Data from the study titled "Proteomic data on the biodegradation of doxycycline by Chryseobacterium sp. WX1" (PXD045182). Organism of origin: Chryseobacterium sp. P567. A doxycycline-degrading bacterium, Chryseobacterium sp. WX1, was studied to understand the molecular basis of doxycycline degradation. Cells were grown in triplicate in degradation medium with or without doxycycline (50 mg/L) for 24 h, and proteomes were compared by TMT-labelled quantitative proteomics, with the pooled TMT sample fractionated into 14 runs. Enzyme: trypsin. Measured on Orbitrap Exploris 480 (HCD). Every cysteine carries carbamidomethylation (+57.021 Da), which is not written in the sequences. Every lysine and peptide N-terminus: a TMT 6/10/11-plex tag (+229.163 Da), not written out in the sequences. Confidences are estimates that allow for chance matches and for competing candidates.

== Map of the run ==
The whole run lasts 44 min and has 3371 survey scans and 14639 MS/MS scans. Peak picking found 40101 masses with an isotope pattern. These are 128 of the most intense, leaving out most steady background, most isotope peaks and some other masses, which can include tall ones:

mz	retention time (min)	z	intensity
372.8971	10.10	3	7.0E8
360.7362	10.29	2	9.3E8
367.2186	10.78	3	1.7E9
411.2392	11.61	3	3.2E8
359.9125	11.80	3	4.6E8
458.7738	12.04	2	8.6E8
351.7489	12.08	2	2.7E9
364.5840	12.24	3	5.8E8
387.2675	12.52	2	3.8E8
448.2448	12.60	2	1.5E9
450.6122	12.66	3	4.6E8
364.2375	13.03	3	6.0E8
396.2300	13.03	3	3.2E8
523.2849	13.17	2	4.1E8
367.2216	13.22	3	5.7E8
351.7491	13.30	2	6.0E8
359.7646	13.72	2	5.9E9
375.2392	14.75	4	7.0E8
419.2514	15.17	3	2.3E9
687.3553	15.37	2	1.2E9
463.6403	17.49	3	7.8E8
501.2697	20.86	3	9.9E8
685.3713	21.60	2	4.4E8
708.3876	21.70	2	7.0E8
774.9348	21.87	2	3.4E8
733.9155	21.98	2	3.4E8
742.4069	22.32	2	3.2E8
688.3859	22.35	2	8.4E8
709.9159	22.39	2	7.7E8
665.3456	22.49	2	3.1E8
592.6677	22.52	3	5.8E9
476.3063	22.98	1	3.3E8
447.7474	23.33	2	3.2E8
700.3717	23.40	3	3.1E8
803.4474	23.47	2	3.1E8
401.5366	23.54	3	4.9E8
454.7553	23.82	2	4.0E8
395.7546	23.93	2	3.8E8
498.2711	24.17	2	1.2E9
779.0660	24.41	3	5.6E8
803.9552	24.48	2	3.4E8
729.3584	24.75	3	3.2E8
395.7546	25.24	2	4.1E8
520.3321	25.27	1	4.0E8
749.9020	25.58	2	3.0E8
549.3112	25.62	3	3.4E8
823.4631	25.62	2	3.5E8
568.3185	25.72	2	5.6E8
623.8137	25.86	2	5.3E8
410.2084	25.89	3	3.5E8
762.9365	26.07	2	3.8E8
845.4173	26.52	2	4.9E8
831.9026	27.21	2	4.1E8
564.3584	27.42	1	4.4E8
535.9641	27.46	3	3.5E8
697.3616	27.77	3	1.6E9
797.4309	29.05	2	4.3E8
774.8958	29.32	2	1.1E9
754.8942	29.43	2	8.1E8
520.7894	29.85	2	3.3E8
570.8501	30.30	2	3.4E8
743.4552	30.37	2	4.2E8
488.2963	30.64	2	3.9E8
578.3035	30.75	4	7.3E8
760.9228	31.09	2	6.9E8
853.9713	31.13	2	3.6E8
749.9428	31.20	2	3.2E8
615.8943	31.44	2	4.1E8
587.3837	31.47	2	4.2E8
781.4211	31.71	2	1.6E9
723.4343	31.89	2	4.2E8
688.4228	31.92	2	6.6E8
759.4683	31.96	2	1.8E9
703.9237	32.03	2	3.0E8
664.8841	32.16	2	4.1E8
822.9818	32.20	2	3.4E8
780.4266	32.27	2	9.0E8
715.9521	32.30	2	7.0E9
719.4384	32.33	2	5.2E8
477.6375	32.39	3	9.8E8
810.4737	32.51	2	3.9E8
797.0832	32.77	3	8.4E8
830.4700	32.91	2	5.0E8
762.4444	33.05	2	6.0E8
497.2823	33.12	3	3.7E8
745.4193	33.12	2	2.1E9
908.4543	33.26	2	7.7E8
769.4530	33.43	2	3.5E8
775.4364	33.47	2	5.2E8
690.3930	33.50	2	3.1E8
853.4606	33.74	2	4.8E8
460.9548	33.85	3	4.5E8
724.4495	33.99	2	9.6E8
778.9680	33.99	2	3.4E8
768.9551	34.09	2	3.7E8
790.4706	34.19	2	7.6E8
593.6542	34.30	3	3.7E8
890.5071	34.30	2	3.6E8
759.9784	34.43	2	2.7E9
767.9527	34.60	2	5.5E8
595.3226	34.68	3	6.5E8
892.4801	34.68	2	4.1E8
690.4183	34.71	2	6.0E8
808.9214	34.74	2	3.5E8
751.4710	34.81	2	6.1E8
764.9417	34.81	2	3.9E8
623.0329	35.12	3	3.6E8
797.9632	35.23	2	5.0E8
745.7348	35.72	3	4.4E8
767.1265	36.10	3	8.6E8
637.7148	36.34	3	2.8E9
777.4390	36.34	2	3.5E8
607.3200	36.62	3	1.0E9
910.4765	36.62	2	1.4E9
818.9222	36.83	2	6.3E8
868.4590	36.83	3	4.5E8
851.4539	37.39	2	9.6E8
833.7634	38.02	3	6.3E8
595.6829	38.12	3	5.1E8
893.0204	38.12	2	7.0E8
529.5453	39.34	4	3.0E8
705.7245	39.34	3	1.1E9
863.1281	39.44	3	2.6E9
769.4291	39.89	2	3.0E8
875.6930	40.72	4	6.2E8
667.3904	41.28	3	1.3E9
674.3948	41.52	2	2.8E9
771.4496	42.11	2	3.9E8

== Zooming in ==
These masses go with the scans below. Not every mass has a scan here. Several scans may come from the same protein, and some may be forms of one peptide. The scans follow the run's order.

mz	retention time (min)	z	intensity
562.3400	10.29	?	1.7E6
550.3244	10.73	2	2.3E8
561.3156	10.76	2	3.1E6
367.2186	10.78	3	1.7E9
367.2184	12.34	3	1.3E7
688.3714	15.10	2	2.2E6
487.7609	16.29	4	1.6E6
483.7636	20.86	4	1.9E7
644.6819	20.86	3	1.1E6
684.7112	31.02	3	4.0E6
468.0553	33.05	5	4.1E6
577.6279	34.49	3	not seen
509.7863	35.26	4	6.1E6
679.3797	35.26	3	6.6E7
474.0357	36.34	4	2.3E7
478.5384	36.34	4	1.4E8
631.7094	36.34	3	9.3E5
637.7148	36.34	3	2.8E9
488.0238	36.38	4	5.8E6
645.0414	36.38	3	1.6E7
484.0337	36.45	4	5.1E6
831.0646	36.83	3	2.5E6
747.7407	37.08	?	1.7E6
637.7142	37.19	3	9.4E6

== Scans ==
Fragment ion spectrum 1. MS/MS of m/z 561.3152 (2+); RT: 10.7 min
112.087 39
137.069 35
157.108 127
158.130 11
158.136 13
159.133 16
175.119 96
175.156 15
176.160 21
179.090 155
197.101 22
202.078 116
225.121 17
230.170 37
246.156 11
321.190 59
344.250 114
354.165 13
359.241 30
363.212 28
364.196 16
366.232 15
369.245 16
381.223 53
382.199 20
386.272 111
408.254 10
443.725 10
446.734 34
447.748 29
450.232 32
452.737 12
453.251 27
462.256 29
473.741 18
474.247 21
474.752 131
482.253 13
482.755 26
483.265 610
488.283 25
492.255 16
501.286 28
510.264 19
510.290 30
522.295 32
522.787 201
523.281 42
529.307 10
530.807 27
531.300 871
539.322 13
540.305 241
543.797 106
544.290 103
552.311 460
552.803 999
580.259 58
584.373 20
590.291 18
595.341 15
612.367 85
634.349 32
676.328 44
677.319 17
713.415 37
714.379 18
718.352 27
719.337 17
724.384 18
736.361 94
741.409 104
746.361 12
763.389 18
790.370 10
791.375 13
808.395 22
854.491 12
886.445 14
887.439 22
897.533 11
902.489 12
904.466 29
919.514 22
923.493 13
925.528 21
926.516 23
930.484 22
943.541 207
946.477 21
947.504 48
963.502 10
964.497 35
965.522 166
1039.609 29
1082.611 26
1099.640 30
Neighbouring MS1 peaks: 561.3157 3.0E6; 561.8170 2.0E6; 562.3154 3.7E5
Ion assignments: 175.119 y1, 246.156 y2, 359.241 y3, 510.264 y4, 736.361 y6, 386.272 b1, 612.367 b3, 763.389 b4, 382.199 b4²⁺, 947.504 b6, 157.108 y1-H2O, 492.255 y4-H2O, 718.352 y6-H2O, 719.337 y6-NH3, 595.341 b3-NH3, 746.361 b4-NH3, 930.484 b6-NH3, 584.373 a3, 919.514 a6, 552.311 parent-H2O²⁺, 552.803 parent-NH3²⁺, 112.087 immonium R-NH3, 230.170 intact tag
Sequence: RPEEIAR, carrying a sodium ion in place of a proton (+21.982 Da) at an undetermined site, 55%
Protein: Small ribosomal subunit protein uS5 (rpsE, A0A1Z3W7G6, Chryseobacterium indologenes), if the peptide is right

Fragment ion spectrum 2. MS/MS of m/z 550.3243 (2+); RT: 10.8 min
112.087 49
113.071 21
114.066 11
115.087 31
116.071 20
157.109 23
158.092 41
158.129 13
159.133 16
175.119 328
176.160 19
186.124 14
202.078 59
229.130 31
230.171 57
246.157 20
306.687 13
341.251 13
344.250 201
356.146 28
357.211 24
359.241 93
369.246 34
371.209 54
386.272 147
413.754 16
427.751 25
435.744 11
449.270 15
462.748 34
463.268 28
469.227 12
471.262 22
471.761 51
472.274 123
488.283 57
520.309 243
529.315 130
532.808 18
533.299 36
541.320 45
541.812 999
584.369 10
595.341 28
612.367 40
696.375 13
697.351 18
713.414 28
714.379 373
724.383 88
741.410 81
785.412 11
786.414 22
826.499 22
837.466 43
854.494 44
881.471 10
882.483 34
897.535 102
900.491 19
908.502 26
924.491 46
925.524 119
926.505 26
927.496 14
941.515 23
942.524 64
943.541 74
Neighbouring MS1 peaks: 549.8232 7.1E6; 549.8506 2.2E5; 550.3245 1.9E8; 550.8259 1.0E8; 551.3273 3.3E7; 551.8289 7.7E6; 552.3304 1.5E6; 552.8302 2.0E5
Ion assignments: 175.119 y1, 246.157 y2, 359.241 y3, 488.283 y4, 714.379 y6, 386.272 b1, 612.367 b3, 741.410 b4, 371.209 b4²⁺, 854.494 b5, 427.751 b5²⁺, 925.524 b6, 463.268 b6²⁺, 157.109 y1-H2O, 158.092 y1-NH3, 229.130 y2-NH3, 471.262 y4-NH3, 696.375 y6-H2O, 697.351 y6-NH3, 595.341 b3-NH3, 724.383 b4-NH3, 837.466 b5-NH3, 908.502 b6-NH3, 584.369 a3, 713.414 a4, 826.499 a5, 897.535 a6, 541.320 parent-H2O²⁺, 541.812 parent-NH3²⁺, 356.146 PEE internal, 469.227 PEEI internal, 112.087 immonium R-NH3, 230.171 intact tag
Sequence: RPEEIAR, 95%
Protein: Small ribosomal subunit protein uS5 (rpsE, A0A1Z3W7G6, Chryseobacterium indologenes)

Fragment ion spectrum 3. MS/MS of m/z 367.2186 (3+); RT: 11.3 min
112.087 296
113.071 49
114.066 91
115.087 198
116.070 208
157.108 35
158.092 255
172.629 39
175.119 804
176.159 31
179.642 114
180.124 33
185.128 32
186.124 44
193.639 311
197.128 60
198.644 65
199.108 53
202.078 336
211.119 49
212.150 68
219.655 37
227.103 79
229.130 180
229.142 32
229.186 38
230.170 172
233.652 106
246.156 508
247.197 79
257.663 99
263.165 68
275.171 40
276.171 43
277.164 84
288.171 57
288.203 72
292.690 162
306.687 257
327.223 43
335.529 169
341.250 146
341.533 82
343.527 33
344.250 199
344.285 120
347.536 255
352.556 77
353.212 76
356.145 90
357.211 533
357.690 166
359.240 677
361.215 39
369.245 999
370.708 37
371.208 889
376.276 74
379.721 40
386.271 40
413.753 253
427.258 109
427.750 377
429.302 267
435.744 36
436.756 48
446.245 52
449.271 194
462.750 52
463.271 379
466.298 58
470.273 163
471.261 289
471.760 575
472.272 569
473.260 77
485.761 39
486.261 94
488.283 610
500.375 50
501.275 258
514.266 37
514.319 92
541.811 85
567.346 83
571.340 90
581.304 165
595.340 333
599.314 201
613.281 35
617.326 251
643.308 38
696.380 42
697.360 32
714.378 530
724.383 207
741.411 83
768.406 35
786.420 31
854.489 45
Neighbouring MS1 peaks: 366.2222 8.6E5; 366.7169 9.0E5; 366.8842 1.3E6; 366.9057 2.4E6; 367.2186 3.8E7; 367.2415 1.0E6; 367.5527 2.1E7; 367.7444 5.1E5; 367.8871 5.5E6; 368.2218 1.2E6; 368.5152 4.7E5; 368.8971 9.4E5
Same neutral mass as scan 2, at another charge. The peaks in common include that scan's b5, b5²⁺, b6²⁺, y1, y2, y3, y4 and y6.
Ion assignments: 175.119 y1, 246.156 y2, 359.240 y3, 180.124 y3²⁺, 488.283 y4, 617.326 y5, 714.378 y6, 357.690 y6²⁺, 386.271 b1, 193.639 b1²⁺, 306.687 b3²⁺, 741.411 b4, 371.208 b4²⁺, 854.489 b5, 427.750 b5²⁺, 463.271 b6²⁺, 157.108 y1-H2O, 158.092 y1-NH3, 229.130 y2-NH3, 470.273 y4-H2O, 471.261 y4-NH3, 599.314 y5-H2O, 466.298 b2-NH3, 233.652 b2-NH3²⁺, 595.340 b3-NH3, 724.383 b4-NH3, 361.215 parent-H2O³⁺, 185.128 IA internal, 199.108 PE-CO internal, 227.103 PE internal, 356.145 PEE internal, 112.087 immonium R-NH3, 230.170 intact tag
Sequence: RPEEIAR, 99%
Protein: Small ribosomal subunit protein uS5 (rpsE, A0A1Z3W7G6, Chryseobacterium indologenes)

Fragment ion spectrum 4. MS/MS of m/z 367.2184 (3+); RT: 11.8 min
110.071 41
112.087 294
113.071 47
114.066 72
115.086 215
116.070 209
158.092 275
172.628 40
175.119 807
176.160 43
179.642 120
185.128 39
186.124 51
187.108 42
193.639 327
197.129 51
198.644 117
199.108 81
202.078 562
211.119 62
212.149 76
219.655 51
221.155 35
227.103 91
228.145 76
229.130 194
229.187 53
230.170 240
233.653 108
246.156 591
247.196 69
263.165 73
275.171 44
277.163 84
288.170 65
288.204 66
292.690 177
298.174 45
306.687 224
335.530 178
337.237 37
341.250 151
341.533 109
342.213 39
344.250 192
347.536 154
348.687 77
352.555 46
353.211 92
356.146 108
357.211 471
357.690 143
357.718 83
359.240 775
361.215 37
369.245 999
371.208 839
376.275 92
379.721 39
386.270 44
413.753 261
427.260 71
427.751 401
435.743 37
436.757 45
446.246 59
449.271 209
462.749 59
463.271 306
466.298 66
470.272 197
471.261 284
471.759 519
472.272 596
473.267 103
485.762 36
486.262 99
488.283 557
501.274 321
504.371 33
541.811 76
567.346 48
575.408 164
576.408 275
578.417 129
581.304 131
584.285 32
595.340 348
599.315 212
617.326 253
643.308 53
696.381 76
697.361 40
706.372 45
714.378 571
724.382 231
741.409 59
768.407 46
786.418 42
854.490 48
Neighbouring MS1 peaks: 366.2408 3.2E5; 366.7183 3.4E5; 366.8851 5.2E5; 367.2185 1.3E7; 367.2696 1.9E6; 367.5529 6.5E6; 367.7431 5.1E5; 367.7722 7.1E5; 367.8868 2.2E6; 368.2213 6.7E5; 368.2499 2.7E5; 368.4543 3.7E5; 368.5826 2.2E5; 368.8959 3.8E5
Same precursor as scan 3. Shared peaks include that scan's b6²⁺, y1, y2, y3, y4, y5, y6 and y6²⁺.
Ion assignments: 175.119 y1, 246.156 y2, 359.240 y3, 488.283 y4, 617.326 y5, 714.378 y6, 357.690 y6²⁺, 386.270 b1, 193.639 b1²⁺, 306.687 b3²⁺, 741.409 b4, 371.208 b4²⁺, 854.490 b5, 427.751 b5²⁺, 463.271 b6²⁺, 158.092 y1-NH3, 228.145 y2-H2O, 229.130 y2-NH3, 342.213 y3-NH3, 470.272 y4-H2O, 471.261 y4-NH3, 599.315 y5-H2O, 348.687 y6-H2O²⁺, 466.298 b2-NH3, 233.653 b2-NH3²⁺, 595.340 b3-NH3, 298.174 b3-NH3²⁺, 724.382 b4-NH3, 361.215 parent-H2O³⁺, 185.128 IA internal, 199.108 PE-CO internal, 227.103 PE internal, 356.146 PEE internal, 112.087 immonium R-NH3, 230.170 intact tag
Sequence: RPEEIAR, 99%
Protein: Small ribosomal subunit protein uS5 (rpsE, A0A1Z3W7G6, Chryseobacterium indologenes)

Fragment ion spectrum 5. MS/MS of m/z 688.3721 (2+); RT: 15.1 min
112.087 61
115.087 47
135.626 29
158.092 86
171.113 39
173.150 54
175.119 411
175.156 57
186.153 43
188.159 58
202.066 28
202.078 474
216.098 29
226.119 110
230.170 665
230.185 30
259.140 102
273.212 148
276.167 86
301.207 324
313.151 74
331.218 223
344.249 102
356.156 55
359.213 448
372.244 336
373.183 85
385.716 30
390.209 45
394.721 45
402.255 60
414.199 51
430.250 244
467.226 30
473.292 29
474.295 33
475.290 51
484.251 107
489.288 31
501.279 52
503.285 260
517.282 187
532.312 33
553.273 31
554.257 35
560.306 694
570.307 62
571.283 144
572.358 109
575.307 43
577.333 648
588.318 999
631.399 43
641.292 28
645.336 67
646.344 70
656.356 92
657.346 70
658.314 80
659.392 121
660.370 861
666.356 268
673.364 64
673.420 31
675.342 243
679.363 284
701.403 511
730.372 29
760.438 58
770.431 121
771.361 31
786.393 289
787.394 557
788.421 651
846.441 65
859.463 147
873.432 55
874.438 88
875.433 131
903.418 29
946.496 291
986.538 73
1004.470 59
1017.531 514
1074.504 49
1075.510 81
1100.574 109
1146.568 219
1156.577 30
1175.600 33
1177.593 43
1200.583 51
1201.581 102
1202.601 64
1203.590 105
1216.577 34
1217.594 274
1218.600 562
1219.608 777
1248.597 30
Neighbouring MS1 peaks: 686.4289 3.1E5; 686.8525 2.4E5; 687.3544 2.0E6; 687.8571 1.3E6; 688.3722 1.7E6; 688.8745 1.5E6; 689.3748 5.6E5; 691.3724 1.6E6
Ion assignments: 175.119 y1, 276.167 y2, 390.209 y3, 675.342 y6, 394.721 y7²⁺, 859.463 y8, 946.496 y9, 1017.531 y10, 359.213 b1, 430.250 b2, 517.282 b3, 588.318 b4, 701.403 b5, 986.538 b8, 1100.574 b9, 158.092 y1-NH3, 259.140 y2-NH3, 373.183 y3-NH3, 571.283 y5-NH3, 658.314 y6-NH3, 570.307 b4-H2O, 770.431 b6-H2O, 331.218 a1, 402.255 a2, 489.288 a3, 679.363 parent-H2O²⁺, 313.151 PTN internal, 414.199 PTNT internal, 112.087 immonium R-NH3, 230.170 intact tag
Sequence: EASAISPTNTR, 99%
Protein: M20/M25/M40 family metallo-hydrolase (EU348_15165, A0A411DQ07, Chryseobacterium indologenes)

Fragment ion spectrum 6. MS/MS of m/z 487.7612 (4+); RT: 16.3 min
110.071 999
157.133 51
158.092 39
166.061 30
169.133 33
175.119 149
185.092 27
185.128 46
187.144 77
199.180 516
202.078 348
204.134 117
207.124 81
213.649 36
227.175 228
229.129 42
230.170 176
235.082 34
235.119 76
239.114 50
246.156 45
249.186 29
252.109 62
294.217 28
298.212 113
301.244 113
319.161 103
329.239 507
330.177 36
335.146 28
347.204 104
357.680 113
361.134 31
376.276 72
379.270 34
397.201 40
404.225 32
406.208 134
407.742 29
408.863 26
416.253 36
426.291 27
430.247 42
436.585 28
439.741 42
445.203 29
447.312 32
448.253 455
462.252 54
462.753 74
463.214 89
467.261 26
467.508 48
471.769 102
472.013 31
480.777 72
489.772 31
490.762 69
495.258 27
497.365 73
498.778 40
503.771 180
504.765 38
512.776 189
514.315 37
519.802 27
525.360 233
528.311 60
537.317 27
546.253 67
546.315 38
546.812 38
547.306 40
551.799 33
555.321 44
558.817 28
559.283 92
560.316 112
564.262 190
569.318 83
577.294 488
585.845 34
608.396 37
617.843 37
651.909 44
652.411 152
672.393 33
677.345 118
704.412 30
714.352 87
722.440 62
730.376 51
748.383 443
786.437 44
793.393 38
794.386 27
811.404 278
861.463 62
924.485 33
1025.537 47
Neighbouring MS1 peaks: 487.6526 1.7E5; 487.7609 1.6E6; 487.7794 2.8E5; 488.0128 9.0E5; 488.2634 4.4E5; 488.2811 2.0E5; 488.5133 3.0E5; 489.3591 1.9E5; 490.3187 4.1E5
Ion assignments: 175.119 y1, 246.156 y2, 347.204 y3, 448.253 y4, 577.294 y5, 714.352 y6, 357.680 y6²⁺, 811.404 y7, 406.208 y7²⁺, 924.485 y8, 462.753 y8²⁺, 1025.537 y9, 329.239 b1, 426.291 b2, 525.360 b3, 672.393 b4, 786.437 b5, 462.252 b6²⁺, 512.776 b7²⁺, 569.318 b8²⁺, 617.843 b9²⁺, 158.092 y1-NH3, 229.129 y2-NH3, 330.177 y3-NH3, 559.283 y5-H2O, 793.393 y7-H2O, 794.386 y7-NH3, 397.201 y7-H2O²⁺, 608.396 b4-CH4SO, 722.440 b5-CH4SO, 503.771 b7-H2O²⁺, 560.316 b8-H2O²⁺, 301.244 a1, 497.365 a3, 207.124 PH-CO internal, 235.119 PH internal, 239.114 HT internal, 252.109 NH internal, 110.071 immonium H, 230.170 intact tag
Sequence: VPVM(+15.99)NHTIPHQ(+0.98)TTAR, 99%
Protein: Small ribosomal subunit protein uS5 (rpsE, A0A1Z3W7G6, Chryseobacterium indologenes)

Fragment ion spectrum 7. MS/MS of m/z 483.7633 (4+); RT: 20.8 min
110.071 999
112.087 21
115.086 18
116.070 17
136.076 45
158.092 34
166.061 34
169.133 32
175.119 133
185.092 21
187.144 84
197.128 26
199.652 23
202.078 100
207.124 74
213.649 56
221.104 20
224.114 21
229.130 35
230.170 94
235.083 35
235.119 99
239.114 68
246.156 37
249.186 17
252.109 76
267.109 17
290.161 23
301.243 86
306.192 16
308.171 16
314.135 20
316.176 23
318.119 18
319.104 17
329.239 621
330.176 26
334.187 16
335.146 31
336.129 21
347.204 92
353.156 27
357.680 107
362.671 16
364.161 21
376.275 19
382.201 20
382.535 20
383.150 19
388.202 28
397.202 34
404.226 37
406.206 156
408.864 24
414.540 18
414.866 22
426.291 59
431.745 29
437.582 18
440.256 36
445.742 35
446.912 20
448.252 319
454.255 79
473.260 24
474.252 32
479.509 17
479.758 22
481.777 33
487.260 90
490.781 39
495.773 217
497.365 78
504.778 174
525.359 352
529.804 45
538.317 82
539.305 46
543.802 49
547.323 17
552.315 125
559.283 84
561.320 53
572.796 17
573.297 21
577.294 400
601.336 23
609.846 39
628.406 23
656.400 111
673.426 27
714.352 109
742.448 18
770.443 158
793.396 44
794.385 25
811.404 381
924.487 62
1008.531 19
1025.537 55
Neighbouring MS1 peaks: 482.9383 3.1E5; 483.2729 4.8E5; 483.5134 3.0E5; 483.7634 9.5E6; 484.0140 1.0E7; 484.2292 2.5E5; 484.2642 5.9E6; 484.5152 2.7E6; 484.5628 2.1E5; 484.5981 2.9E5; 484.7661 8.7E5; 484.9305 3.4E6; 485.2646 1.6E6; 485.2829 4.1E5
Against scan 6, this peptide measures about 15.99 Da lighter. The peaks in common include scan 6's y4, y5, y6, y6²⁺, y7, y7²⁺, y8 and y9. Shifted by that mass, divided by the ion's charge: scan 6's b4 to 656.400, b5 to 770.443, b6²⁺ to 454.255, b7²⁺ to 504.778, b8²⁺ to 561.320.
Ion assignments: 175.119 y1, 246.156 y2, 347.204 y3, 448.252 y4, 577.294 y5, 714.352 y6, 357.680 y6²⁺, 811.404 y7, 406.206 y7²⁺, 924.487 y8, 1025.537 y9, 388.202 y10³⁺, 329.239 b1, 426.291 b2, 525.359 b3, 656.400 b4, 770.443 b5, 454.255 b6²⁺, 504.778 b7²⁺, 561.320 b8²⁺, 609.846 b9²⁺, 158.092 y1-NH3, 229.130 y2-NH3, 330.176 y3-NH3, 559.283 y5-H2O, 793.396 y7-H2O, 794.385 y7-NH3, 397.202 y7-H2O²⁺, 572.796 y10-H2O²⁺, 445.742 b6-NH3²⁺, 495.773 b7-H2O²⁺, 552.315 b8-H2O²⁺, 601.336 b9-NH3²⁺, 301.243 a1, 497.365 a3, 628.406 a4, 742.448 a5, 479.509 parent-NH3⁴⁺, 169.133 PV-CO internal, 197.128 PV internal, 207.124 PH-CO internal, 221.104 HT-H2O internal, 224.114 NH-CO internal, 235.119 PH internal, 239.114 HT internal, 252.109 NH internal, 267.109 HQ(+0.98) internal, 335.146 NHT-H2O internal, 353.156 NHT internal, 364.161 PHQ(+0.98) internal, 383.150 MNH internal, 110.071 immonium H, 112.087 immonium R-NH3, 230.170 intact tag, 479.758 parent-NH3⁴⁺+i, 573.297 y10-H2O²⁺+i
Sequence: VPVMNHTIPHQ(+0.98)TTAR, 99%
Protein: Small ribosomal subunit protein uS5 (rpsE, A0A1Z3W7G6, Chryseobacterium indologenes)

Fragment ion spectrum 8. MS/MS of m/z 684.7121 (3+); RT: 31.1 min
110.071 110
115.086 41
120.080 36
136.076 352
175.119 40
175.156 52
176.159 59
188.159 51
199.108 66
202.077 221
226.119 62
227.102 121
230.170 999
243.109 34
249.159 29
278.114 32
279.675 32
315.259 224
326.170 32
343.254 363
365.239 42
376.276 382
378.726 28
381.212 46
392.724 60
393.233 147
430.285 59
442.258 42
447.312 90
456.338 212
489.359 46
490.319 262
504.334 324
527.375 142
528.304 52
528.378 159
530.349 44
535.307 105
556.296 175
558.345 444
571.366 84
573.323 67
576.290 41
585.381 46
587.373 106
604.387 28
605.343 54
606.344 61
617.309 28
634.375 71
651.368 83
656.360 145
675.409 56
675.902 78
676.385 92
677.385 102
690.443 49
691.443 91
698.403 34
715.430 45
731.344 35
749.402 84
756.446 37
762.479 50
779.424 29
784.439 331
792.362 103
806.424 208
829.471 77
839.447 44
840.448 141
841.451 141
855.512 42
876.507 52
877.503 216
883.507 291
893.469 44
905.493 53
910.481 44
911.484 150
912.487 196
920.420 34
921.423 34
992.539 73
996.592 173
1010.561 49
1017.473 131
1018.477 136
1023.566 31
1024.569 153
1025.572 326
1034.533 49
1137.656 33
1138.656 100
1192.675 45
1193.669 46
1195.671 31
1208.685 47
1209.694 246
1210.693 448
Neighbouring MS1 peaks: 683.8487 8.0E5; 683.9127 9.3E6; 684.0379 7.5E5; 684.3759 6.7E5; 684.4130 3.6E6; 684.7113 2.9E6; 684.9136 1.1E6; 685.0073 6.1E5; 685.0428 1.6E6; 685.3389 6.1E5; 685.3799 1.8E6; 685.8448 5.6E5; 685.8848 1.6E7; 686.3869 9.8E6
Ion assignments: 376.276 y1, 447.312 y2, 504.334 y3, 651.368 y4, 779.424 y5, 893.469 y6, 430.285 b2, 558.345 b3, 784.439 b5, 883.507 b6, 996.592 b7, 587.373 y4-CH4SO, 715.430 y5-CH4SO, 829.471 y6-CH4SO, 992.539 y7-CH4SO, 530.349 a3, 756.446 a5, 855.512 a6, 326.170 PEV internal, 136.076 immonium Y, 230.170 intact tag
Sequence: SLQPEVLYNQM(+15.99)GAK, 98%
Protein: PorT family protein (EU348_10875, A0A411DMS7, Chryseobacterium indologenes)

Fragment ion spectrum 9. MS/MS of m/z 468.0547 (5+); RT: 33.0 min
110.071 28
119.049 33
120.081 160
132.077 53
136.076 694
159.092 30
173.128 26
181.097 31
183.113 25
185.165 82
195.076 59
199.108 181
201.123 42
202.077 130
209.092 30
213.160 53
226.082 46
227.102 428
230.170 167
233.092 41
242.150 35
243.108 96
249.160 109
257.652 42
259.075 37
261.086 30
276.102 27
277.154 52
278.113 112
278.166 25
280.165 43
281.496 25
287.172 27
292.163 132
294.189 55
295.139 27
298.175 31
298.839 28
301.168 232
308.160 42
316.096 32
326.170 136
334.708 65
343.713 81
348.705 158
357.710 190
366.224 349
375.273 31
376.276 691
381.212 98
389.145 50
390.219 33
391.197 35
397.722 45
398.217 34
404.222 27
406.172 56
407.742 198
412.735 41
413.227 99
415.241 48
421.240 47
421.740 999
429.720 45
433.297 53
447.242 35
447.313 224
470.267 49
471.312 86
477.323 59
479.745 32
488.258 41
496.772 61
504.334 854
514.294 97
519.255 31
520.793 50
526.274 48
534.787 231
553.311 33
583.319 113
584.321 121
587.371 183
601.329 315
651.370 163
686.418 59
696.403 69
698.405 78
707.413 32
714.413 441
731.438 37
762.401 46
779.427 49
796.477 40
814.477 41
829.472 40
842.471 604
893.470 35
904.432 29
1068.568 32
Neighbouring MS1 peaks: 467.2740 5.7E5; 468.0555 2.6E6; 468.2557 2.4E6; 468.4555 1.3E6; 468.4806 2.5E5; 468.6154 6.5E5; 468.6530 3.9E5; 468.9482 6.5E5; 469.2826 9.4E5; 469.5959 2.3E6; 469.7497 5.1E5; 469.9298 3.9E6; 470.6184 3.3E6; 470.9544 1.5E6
Relative to scan 8, this peptide measures about 284.12 Da heavier. Recurring here: scan 8's y1, y2, y3, y4, y5 and y6. Shifted by that mass: scan 8's b2 to 714.413 (b4 here), b3 to 842.471 (b5 here), b5 to 1068.568 (b7 here).
Ion assignments: 376.276 y1, 447.313 y2, 504.334 y3, 651.370 y4, 779.427 y5, 390.219 y5²⁺, 893.470 y6, 447.242 y6²⁺, 514.294 b2, 257.652 b2²⁺, 601.329 b3, 301.168 b3²⁺, 714.413 b4, 357.710 b4²⁺, 842.471 b5, 421.740 b5²⁺, 470.267 b6²⁺, 1068.568 b7, 534.787 b7²⁺, 584.321 b8²⁺, 587.371 y4-CH4SO, 762.401 y5-NH3, 829.472 y6-CH4SO, 415.241 y6-CH4SO²⁺, 583.319 b3-H2O, 292.163 b3-H2O²⁺, 696.403 b4-H2O, 348.705 b4-H2O²⁺, 412.735 b5-H2O²⁺, 413.227 b5-NH3²⁺, 526.274 b7-NH3²⁺, 686.418 a4, 814.477 a5, 173.128 SL-CO internal, 183.113 SL-H2O internal, 185.165 VL-CO internal, 199.108 PE-CO internal, 201.123 SL internal, 209.092 PE-H2O internal, 213.160 VL internal, 227.102 PE internal, 242.150 LQ internal, 243.108 NQ internal, 249.160 LY-CO internal, 276.102 QM(+15.99) internal, 277.154 LY internal, 278.113 YN internal, 308.160 PEV-H2O internal, 326.170 PEV internal, 391.197 LYN internal, 406.172 YNQ internal, 519.255 LYNQ internal, 110.071 immonium H, 120.081 immonium F, 136.076 immonium Y, 230.170 intact tag
Sequence: HFSLQPEVLYNQM(+15.99)GAK, 99%
Protein: PorT family protein (EU348_10875, A0A411DMS7, Chryseobacterium indologenes)

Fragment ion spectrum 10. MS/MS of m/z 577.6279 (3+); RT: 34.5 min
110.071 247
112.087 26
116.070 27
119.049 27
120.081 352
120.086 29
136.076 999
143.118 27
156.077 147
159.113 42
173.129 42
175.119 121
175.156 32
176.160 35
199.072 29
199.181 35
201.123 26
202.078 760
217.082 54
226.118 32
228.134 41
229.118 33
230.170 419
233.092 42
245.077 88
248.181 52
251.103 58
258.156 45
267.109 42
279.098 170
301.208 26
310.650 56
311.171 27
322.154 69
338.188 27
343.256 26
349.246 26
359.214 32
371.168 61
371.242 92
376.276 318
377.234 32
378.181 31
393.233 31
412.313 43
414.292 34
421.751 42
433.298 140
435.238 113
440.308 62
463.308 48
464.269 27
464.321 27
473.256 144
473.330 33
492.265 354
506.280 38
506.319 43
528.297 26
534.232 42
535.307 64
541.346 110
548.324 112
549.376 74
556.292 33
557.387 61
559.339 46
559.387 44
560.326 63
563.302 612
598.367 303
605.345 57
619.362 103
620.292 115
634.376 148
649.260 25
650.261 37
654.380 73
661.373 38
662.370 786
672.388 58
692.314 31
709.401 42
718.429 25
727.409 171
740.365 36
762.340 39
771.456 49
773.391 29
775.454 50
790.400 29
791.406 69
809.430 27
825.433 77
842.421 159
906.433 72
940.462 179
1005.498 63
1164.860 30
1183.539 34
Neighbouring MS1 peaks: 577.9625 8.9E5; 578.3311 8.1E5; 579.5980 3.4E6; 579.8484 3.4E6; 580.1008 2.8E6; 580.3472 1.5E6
Ion assignments: 175.119 y1, 322.154 y2, 435.238 y3, 548.324 y4, 605.345 y5, 791.406 y7, 906.433 y8, 377.234 b1, 492.265 b2, 563.302 b3, 662.370 b4, 825.433 b5, 940.462 b6, 1183.539 b9, 258.156 y2-CH4SO, 371.242 y3-CH4SO, 541.346 y5-CH4SO, 598.367 y6-CH4SO, 727.409 y7-CH4SO, 773.391 y7-H2O, 1005.498 y9-CH4SO, 349.246 a1, 464.269 a2, 535.307 a3, 634.376 a4, 556.292 parent-CH4SO³⁺, 217.082 DE-CO internal, 228.134 GGL internal, 245.077 DE internal, 251.103 YD-CO internal, 279.098 YD internal, 112.087 immonium R-NH3, 120.081 immonium F, 136.076 immonium Y, 230.170 intact tag
Sequence: FDAVYDEGGLIM(+15.99)R, 95%
Protein: M20/M25/M40 family metallo-hydrolase (EU348_15165, A0A411DQ07, Chryseobacterium indologenes)

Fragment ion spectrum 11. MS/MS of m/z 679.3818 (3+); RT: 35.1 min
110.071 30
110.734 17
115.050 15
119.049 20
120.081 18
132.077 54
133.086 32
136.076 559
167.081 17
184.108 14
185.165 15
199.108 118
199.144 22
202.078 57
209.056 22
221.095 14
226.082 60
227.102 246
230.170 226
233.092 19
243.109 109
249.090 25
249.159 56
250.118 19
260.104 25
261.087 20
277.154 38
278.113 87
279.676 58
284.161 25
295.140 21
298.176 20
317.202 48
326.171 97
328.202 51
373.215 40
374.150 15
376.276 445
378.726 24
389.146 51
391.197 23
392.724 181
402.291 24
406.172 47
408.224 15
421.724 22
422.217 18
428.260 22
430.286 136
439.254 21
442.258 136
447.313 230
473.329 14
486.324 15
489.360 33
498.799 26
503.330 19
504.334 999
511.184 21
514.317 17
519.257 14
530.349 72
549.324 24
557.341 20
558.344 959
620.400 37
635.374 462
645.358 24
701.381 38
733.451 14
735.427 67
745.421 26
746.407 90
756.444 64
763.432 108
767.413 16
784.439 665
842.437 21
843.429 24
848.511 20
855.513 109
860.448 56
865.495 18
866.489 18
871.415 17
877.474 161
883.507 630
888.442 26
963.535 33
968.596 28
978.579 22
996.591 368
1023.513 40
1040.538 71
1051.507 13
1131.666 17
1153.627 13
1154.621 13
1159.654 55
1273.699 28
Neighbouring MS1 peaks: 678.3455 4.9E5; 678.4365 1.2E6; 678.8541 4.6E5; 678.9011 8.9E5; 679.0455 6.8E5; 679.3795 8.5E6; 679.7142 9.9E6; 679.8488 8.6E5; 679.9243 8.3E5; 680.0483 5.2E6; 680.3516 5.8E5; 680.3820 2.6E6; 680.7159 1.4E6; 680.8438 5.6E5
Compared with scan 8, the neutral mass is about 15.99 Da lighter. Recurring here: scan 8's b2, b3, b5, b6, b7, y1, y2 and y3. Shifted by that mass: scan 8's y4 to 635.374, y5 to 763.432, y6 to 877.474.
Ion assignments: 376.276 y1, 447.313 y2, 504.334 y3, 635.374 y4, 763.432 y5, 877.474 y6, 1040.538 y7, 1153.627 y8, 317.202 b1, 430.286 b2, 558.344 b3, 784.439 b5, 883.507 b6, 996.591 b7, 1159.654 b8, 1273.699 b9, 486.324 y3-H2O, 746.407 y5-NH3, 860.448 y6-NH3, 1023.513 y7-NH3, 767.413 b5-NH3, 865.495 b6-H2O, 866.489 b6-NH3, 978.579 b7-H2O, 402.291 a2, 530.349 a3, 756.444 a5, 855.513 a6, 968.596 a7, 1131.666 a8, 199.108 PE-CO internal, 227.102 PE internal, 243.109 NQ internal, 249.159 LY-CO internal, 250.118 YN-CO internal, 260.104 QM internal, 277.154 LY internal, 278.113 YN internal, 326.171 PEV internal, 374.150 NQM internal, 391.197 LYN internal, 406.172 YNQ internal, 439.254 PEVL internal, 519.257 LYNQ internal, 136.076 immonium Y, 230.170 intact tag, 1154.621 y8+i
Sequence: SLQPEVLYNQMGAK, 99%
Protein: PorT family protein (EU348_10875, A0A411DMS7, Chryseobacterium indologenes)

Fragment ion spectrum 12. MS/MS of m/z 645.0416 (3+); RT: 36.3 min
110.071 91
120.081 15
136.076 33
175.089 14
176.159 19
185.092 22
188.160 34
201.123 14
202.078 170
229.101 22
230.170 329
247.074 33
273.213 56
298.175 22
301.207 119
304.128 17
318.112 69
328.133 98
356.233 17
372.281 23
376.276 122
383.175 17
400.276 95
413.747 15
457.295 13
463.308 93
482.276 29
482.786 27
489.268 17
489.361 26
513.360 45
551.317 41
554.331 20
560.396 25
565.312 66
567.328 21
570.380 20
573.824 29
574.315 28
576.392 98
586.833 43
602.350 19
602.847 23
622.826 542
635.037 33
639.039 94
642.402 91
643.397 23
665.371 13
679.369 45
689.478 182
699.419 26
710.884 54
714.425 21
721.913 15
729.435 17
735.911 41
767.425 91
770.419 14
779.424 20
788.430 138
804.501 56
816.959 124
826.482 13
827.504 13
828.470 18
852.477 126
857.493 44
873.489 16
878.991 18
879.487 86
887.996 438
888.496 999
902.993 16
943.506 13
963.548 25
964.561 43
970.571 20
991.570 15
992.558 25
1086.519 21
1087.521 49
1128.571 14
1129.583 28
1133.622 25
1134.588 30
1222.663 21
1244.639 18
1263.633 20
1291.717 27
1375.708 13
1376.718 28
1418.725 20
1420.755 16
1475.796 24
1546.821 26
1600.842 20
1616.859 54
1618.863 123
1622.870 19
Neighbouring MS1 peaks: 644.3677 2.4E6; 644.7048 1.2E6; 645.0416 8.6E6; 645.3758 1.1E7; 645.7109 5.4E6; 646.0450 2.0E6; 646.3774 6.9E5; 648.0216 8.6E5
Ion assignments: 376.276 y1, 463.308 y2, 576.392 y3, 689.478 y4, 826.482 y5, 413.747 y5²⁺, 963.548 y6, 482.276 y6²⁺, 567.328 y8²⁺, 602.847 y9²⁺, 1291.717 y10, 1420.755 y11, 710.884 y11²⁺, 767.425 y12²⁺, 816.959 y13²⁺, 301.207 b1, 400.276 b2, 513.360 b3, 642.402 b4, 729.435 b5, 857.493 b7, 970.571 b8, 1244.639 b10, 622.826 b10²⁺, 679.369 b11²⁺, 735.911 b12²⁺, 779.424 b13²⁺, 770.419 b13-H2O²⁺, 273.213 a1, 372.281 a2, 639.039 parent-H2O³⁺, 110.071 immonium H, 230.170 intact tag
Sequence: AVLESAGIHDILSK + a sodium ion in place of a proton (+21.982 Da) (site open), 90%
Protein: Small ribosomal subunit protein uS5 (rpsE, A0A1Z3W7G6, Chryseobacterium indologenes)

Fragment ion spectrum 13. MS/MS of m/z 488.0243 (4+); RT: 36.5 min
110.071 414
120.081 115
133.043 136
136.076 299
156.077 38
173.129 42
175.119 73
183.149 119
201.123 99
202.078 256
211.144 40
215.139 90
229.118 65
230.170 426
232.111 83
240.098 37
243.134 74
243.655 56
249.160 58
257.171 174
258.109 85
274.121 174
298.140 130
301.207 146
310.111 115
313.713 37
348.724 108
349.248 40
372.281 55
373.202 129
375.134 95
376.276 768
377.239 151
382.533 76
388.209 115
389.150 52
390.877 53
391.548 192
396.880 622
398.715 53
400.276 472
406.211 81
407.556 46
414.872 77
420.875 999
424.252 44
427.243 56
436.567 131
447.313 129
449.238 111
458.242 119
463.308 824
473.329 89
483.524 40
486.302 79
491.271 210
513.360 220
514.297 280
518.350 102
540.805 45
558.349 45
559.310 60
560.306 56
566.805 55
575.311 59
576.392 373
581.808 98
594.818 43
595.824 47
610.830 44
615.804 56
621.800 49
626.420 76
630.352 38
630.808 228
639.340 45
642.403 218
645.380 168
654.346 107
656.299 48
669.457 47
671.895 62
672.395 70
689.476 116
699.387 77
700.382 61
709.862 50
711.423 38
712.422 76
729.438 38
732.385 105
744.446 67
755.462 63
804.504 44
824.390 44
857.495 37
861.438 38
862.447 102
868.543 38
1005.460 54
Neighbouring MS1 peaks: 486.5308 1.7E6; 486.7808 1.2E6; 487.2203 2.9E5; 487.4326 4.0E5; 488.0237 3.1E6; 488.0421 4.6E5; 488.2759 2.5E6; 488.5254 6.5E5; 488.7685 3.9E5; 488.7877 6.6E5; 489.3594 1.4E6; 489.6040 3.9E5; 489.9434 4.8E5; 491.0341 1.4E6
Relative to scan 12, this peptide measures about 15.97 Da heavier. Recurring here: scan 12's b3, b4, b5, b7, y1, y2, y3 and y4. Moved by the same mass, divided by the ion's charge: that scan's b10²⁺ to 630.808, y8²⁺ to 575.311, y9²⁺ to 610.830.
Ion assignments: 376.276 y1, 463.308 y2, 576.392 y3, 689.476 y4, 575.311 y8²⁺, 610.830 y9²⁺, 407.556 y9³⁺, 654.346 y10²⁺, 436.567 y10³⁺, 388.209 y12⁴⁺, 301.207 b1, 400.276 b2, 513.360 b3, 642.403 b4, 729.438 b5, 857.495 b7, 630.808 b10²⁺, 709.862 y11-H2O²⁺, 711.423 b5-H2O, 621.800 b10-H2O²⁺, 372.281 a2, 483.524 parent-H2O⁴⁺, 110.071 immonium H, 230.170 intact tag
Sequence: AVLESAGIHDILSK plus a calcium ion in place of two protons (+37.947 Da), site not determined, 90%
Protein: Small ribosomal subunit protein uS5 (rpsE, A0A1Z3W7G6, Chryseobacterium indologenes)

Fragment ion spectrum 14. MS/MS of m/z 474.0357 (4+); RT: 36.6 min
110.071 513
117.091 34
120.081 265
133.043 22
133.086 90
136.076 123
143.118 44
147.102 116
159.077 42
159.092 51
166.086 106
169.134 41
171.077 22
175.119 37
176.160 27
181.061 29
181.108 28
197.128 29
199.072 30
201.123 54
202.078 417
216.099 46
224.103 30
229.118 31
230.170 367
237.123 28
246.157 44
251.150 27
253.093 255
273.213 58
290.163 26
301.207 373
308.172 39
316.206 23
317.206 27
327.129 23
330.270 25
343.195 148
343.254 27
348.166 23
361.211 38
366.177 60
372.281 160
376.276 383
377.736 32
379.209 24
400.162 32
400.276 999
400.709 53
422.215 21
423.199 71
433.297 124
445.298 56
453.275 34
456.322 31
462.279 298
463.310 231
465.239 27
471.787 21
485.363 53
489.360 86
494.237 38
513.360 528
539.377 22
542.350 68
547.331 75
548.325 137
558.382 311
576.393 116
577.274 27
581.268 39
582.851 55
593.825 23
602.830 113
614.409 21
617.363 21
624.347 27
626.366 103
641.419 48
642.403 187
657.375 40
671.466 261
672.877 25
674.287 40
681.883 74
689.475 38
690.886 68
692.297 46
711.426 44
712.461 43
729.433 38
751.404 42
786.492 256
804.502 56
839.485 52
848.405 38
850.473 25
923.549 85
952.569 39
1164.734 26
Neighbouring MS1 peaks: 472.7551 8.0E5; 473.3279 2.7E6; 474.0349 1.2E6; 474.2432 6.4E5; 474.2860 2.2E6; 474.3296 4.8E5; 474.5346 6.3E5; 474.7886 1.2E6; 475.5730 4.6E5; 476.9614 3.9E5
Against scan 12, this peptide measures about 39.99 Da lighter. Shared peaks include that scan's b2, b3, b4, b5, y1, y2, y3 and y4. Shifted by that mass, divided by the ion's charge: that scan's b10²⁺ to 602.830, y5 to 786.492, y6 to 923.549, y6²⁺ to 462.279, y8²⁺ to 547.331.
Ion assignments: 376.276 y1, 463.310 y2, 576.393 y3, 689.475 y4, 786.492 y5, 923.549 y6, 462.279 y6²⁺, 547.331 y8²⁺, 582.851 y9²⁺, 626.366 y10²⁺, 690.886 y11²⁺, 301.207 b1, 400.276 b2, 513.360 b3, 642.403 b4, 729.433 b5, 602.830 b10²⁺, 445.298 y2-H2O, 558.382 y3-H2O, 671.466 y4-H2O, 453.275 y6-H2O²⁺, 617.363 y10-H2O²⁺, 681.883 y11-H2O²⁺, 711.426 b5-H2O, 839.485 b7-H2O, 952.569 b8-H2O, 593.825 b10-H2O²⁺, 273.213 a1, 372.281 a2, 485.363 a3, 614.409 a4, 159.077 SA internal, 201.123 LS internal, 216.099 SAG internal, 251.150 IH internal, 308.172 GIH internal, 348.166 IHD(-18.01) internal, 379.209 AGIH internal, 110.071 immonium H, 230.170 intact tag
Sequence: AVLESAGIHD(-18.01)ILSK, 85%
Protein: Small ribosomal subunit protein uS5 (rpsE, A0A1Z3W7G6, Chryseobacterium indologenes)

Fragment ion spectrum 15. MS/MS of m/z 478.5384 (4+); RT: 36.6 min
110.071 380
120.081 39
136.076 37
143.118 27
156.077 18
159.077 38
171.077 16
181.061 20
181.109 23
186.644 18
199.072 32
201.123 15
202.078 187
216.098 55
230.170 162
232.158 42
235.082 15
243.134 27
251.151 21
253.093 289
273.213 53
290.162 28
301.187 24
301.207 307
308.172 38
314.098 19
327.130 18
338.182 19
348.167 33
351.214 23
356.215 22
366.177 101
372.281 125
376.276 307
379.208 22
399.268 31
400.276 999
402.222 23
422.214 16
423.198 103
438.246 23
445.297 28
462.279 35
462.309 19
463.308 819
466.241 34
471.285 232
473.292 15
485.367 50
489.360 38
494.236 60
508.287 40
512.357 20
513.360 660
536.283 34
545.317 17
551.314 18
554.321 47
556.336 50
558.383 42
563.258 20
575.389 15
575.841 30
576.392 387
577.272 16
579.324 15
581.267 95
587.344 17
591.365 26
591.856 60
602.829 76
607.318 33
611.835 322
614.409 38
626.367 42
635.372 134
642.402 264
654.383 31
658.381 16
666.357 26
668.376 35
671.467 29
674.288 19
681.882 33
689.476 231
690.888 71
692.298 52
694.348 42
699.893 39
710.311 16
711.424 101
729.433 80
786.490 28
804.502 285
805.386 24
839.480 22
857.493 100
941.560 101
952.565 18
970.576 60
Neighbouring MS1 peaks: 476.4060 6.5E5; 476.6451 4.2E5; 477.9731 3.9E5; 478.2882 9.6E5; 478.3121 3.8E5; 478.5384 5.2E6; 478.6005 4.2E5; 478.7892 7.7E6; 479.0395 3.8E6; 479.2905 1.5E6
Against scan 14, the neutral mass is about 18.01 Da heavier. Shared peaks include scan 14's b2, b3, b4, b5, y1, y2, y3 and y4. Shifted by that mass, divided by the ion's charge: scan 14's b10²⁺ to 611.835, y5 to 804.502, y6 to 941.560, y6²⁺ to 471.285, y8²⁺ to 556.336.
Ion assignments: 376.276 y1, 463.308 y2, 232.158 y2²⁺, 576.392 y3, 689.476 y4, 804.502 y5, 941.560 y6, 471.285 y6²⁺, 556.336 y8²⁺, 591.856 y9²⁺, 635.372 y10²⁺, 699.893 y11²⁺, 301.207 b1, 400.276 b2, 513.360 b3, 642.402 b4, 729.433 b5, 857.493 b7, 970.576 b8, 554.321 b9²⁺, 611.835 b10²⁺, 668.376 b11²⁺, 445.297 y2-H2O, 558.383 y3-H2O, 671.467 y4-H2O, 786.490 y5-H2O, 462.279 y6-H2O²⁺, 626.367 y10-H2O²⁺, 690.888 y11-H2O²⁺, 711.424 b5-H2O, 839.480 b7-H2O, 952.565 b8-H2O, 545.317 b9-H2O²⁺, 602.829 b10-H2O²⁺, 273.213 a1, 372.281 a2, 485.367 a3, 614.409 a4, 159.077 SA internal, 201.123 LS internal, 216.098 SAG internal, 243.134 LE internal, 251.151 IH internal, 253.093 HD internal, 308.172 GIH internal, 366.177 IHD internal, 379.208 AGIH internal, 423.198 GIHD internal, 110.071 immonium H, 230.170 intact tag
Sequence: AVLESAGIHDILSK, 99%
Protein: Small ribosomal subunit protein uS5 (rpsE, A0A1Z3W7G6, Chryseobacterium indologenes)

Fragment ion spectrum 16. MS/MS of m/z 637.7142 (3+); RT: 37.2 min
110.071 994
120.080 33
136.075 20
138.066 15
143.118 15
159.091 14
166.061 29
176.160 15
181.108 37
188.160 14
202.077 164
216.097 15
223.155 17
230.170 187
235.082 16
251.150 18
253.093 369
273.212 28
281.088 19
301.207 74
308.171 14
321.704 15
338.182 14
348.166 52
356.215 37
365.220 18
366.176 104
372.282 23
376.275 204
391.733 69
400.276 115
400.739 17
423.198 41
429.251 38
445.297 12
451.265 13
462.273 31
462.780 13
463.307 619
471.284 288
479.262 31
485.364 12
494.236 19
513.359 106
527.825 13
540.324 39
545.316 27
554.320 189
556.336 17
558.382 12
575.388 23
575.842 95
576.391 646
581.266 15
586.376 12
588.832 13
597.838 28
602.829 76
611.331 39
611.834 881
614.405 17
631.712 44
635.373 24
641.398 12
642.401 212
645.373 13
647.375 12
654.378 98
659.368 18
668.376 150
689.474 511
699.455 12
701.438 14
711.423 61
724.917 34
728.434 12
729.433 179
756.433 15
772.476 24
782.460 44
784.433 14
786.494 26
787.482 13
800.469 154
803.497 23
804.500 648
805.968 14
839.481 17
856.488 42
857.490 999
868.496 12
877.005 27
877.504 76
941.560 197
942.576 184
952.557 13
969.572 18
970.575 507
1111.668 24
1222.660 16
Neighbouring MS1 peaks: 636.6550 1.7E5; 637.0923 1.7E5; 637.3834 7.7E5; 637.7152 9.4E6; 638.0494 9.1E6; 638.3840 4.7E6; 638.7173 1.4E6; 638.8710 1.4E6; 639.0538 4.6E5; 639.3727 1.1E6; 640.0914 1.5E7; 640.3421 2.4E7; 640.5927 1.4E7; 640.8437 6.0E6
Same neutral mass as scan 15, in a different charge state. Recurring here: scan 15's y2, y3, y4, y5, y6, y6²⁺, y8²⁺ and y10²⁺.
Ion assignments: 376.275 y1, 463.307 y2, 576.391 y3, 689.474 y4, 804.500 y5, 941.560 y6, 471.284 y6²⁺, 527.825 y7²⁺, 1111.668 y8, 556.336 y8²⁺, 635.373 y10²⁺, 756.433 y12²⁺, 805.968 y13²⁺, 301.207 b1, 400.276 b2, 513.359 b3, 642.401 b4, 729.433 b5, 800.469 b6, 857.490 b7, 970.575 b8, 554.320 b9²⁺, 1222.660 b10, 611.834 b10²⁺, 668.376 b11²⁺, 724.917 b12²⁺, 445.297 y2-H2O, 223.155 y2-H2O²⁺, 558.382 y3-H2O, 786.494 y5-H2O, 787.482 y5-NH3, 711.423 b5-H2O, 782.460 b6-H2O, 839.481 b7-H2O, 952.557 b8-H2O, 545.316 b9-H2O²⁺, 602.829 b10-H2O²⁺, 659.368 b11-H2O²⁺, 273.212 a1, 372.282 a2, 485.364 a3, 614.405 a4, 701.438 a5, 772.476 a6, 942.576 a8, 631.712 parent-H2O³⁺, 216.097 SAG internal, 251.150 IH internal, 253.093 HD internal, 308.171 GIH internal, 366.176 IHD internal, 423.198 GIHD internal, 479.262 IHDI internal, 110.071 immonium H, 230.170 intact tag
Sequence: AVLESAGIHDILSK, 99%
Protein: Small ribosomal subunit protein uS5 (rpsE, A0A1Z3W7G6, Chryseobacterium indologenes)

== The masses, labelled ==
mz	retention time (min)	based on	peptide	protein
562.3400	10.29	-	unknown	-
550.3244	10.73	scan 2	RPEEIAR	rpsE
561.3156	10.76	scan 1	RPEEIAR and a sodium ion in place of a proton (+21.982 Da), position not fixed by the fragments (uncertain)	rpsE, if the peptide is right
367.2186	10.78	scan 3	RPEEIAR	rpsE
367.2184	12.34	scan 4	RPEEIAR	rpsE
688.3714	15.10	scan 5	EASAISPTNTR	M20/M25/M40 family metallo-hydrolase (A0A411DQ07)
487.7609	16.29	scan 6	VPVM(+15.99)NHTIPHQ(+0.98)TTAR	rpsE
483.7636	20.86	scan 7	VPVMNHTIPHQ(+0.98)TTAR	rpsE
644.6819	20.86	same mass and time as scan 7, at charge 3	VPVMNHTIPHQ(+0.98)TTAR	rpsE
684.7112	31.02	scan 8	SLQPEVLYNQM(+15.99)GAK	PorT family protein (A0A411DMS7)
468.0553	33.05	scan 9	HFSLQPEVLYNQM(+15.99)GAK	PorT family protein (A0A411DMS7)
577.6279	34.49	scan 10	FDAVYDEGGLIM(+15.99)R	M20/M25/M40 family metallo-hydrolase (A0A411DQ07)
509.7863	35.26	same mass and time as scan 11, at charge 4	SLQPEVLYNQMGAK	PorT family protein (A0A411DMS7)
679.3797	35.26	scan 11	SLQPEVLYNQMGAK	PorT family protein (A0A411DMS7)
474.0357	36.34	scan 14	AVLESAGIHD(-18.01)ILSK	rpsE
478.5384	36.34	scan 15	AVLESAGIHDILSK	rpsE
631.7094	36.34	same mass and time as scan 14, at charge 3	AVLESAGIHD(-18.01)ILSK	rpsE
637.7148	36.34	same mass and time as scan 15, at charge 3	AVLESAGIHDILSK	rpsE
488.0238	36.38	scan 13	AVLESAGIHDILSK + a calcium ion in place of two protons (+37.947 Da) (site open)	rpsE
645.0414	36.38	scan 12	AVLESAGIHDILSK plus a sodium ion in place of a proton (+21.982 Da), site not determined	rpsE
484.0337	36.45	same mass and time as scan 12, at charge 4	AVLESAGIHDILSK + a sodium ion in place of a proton (+21.982 Da) (site open)	rpsE
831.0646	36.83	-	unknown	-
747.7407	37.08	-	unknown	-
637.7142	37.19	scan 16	AVLESAGIHDILSK	rpsE

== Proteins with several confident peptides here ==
- Scans 2, 3, 4, 6, 7, 12, 13, 14, 15 and 16: 3 peptides of Small ribosomal subunit protein uS5 (rpsE, A0A1Z3W7G6, Chryseobacterium indologenes). These scans cover residues 80-94, 119-132 and 155-161 of its 173 residues. Scan 1 may belong here too.
- Scans 5 and 10: 2 peptides of M20/M25/M40 family metallo-hydrolase (EU348_15165, A0A411DQ07, Chryseobacterium indologenes). These scans cover residues 233-245 and 417-427 of its 510 residues.
- Scans 8, 9 and 11: 2 peptides of PorT family protein (EU348_10875, A0A411DMS7, Chryseobacterium indologenes). These scans cover residues 82-97 of its 239 residues.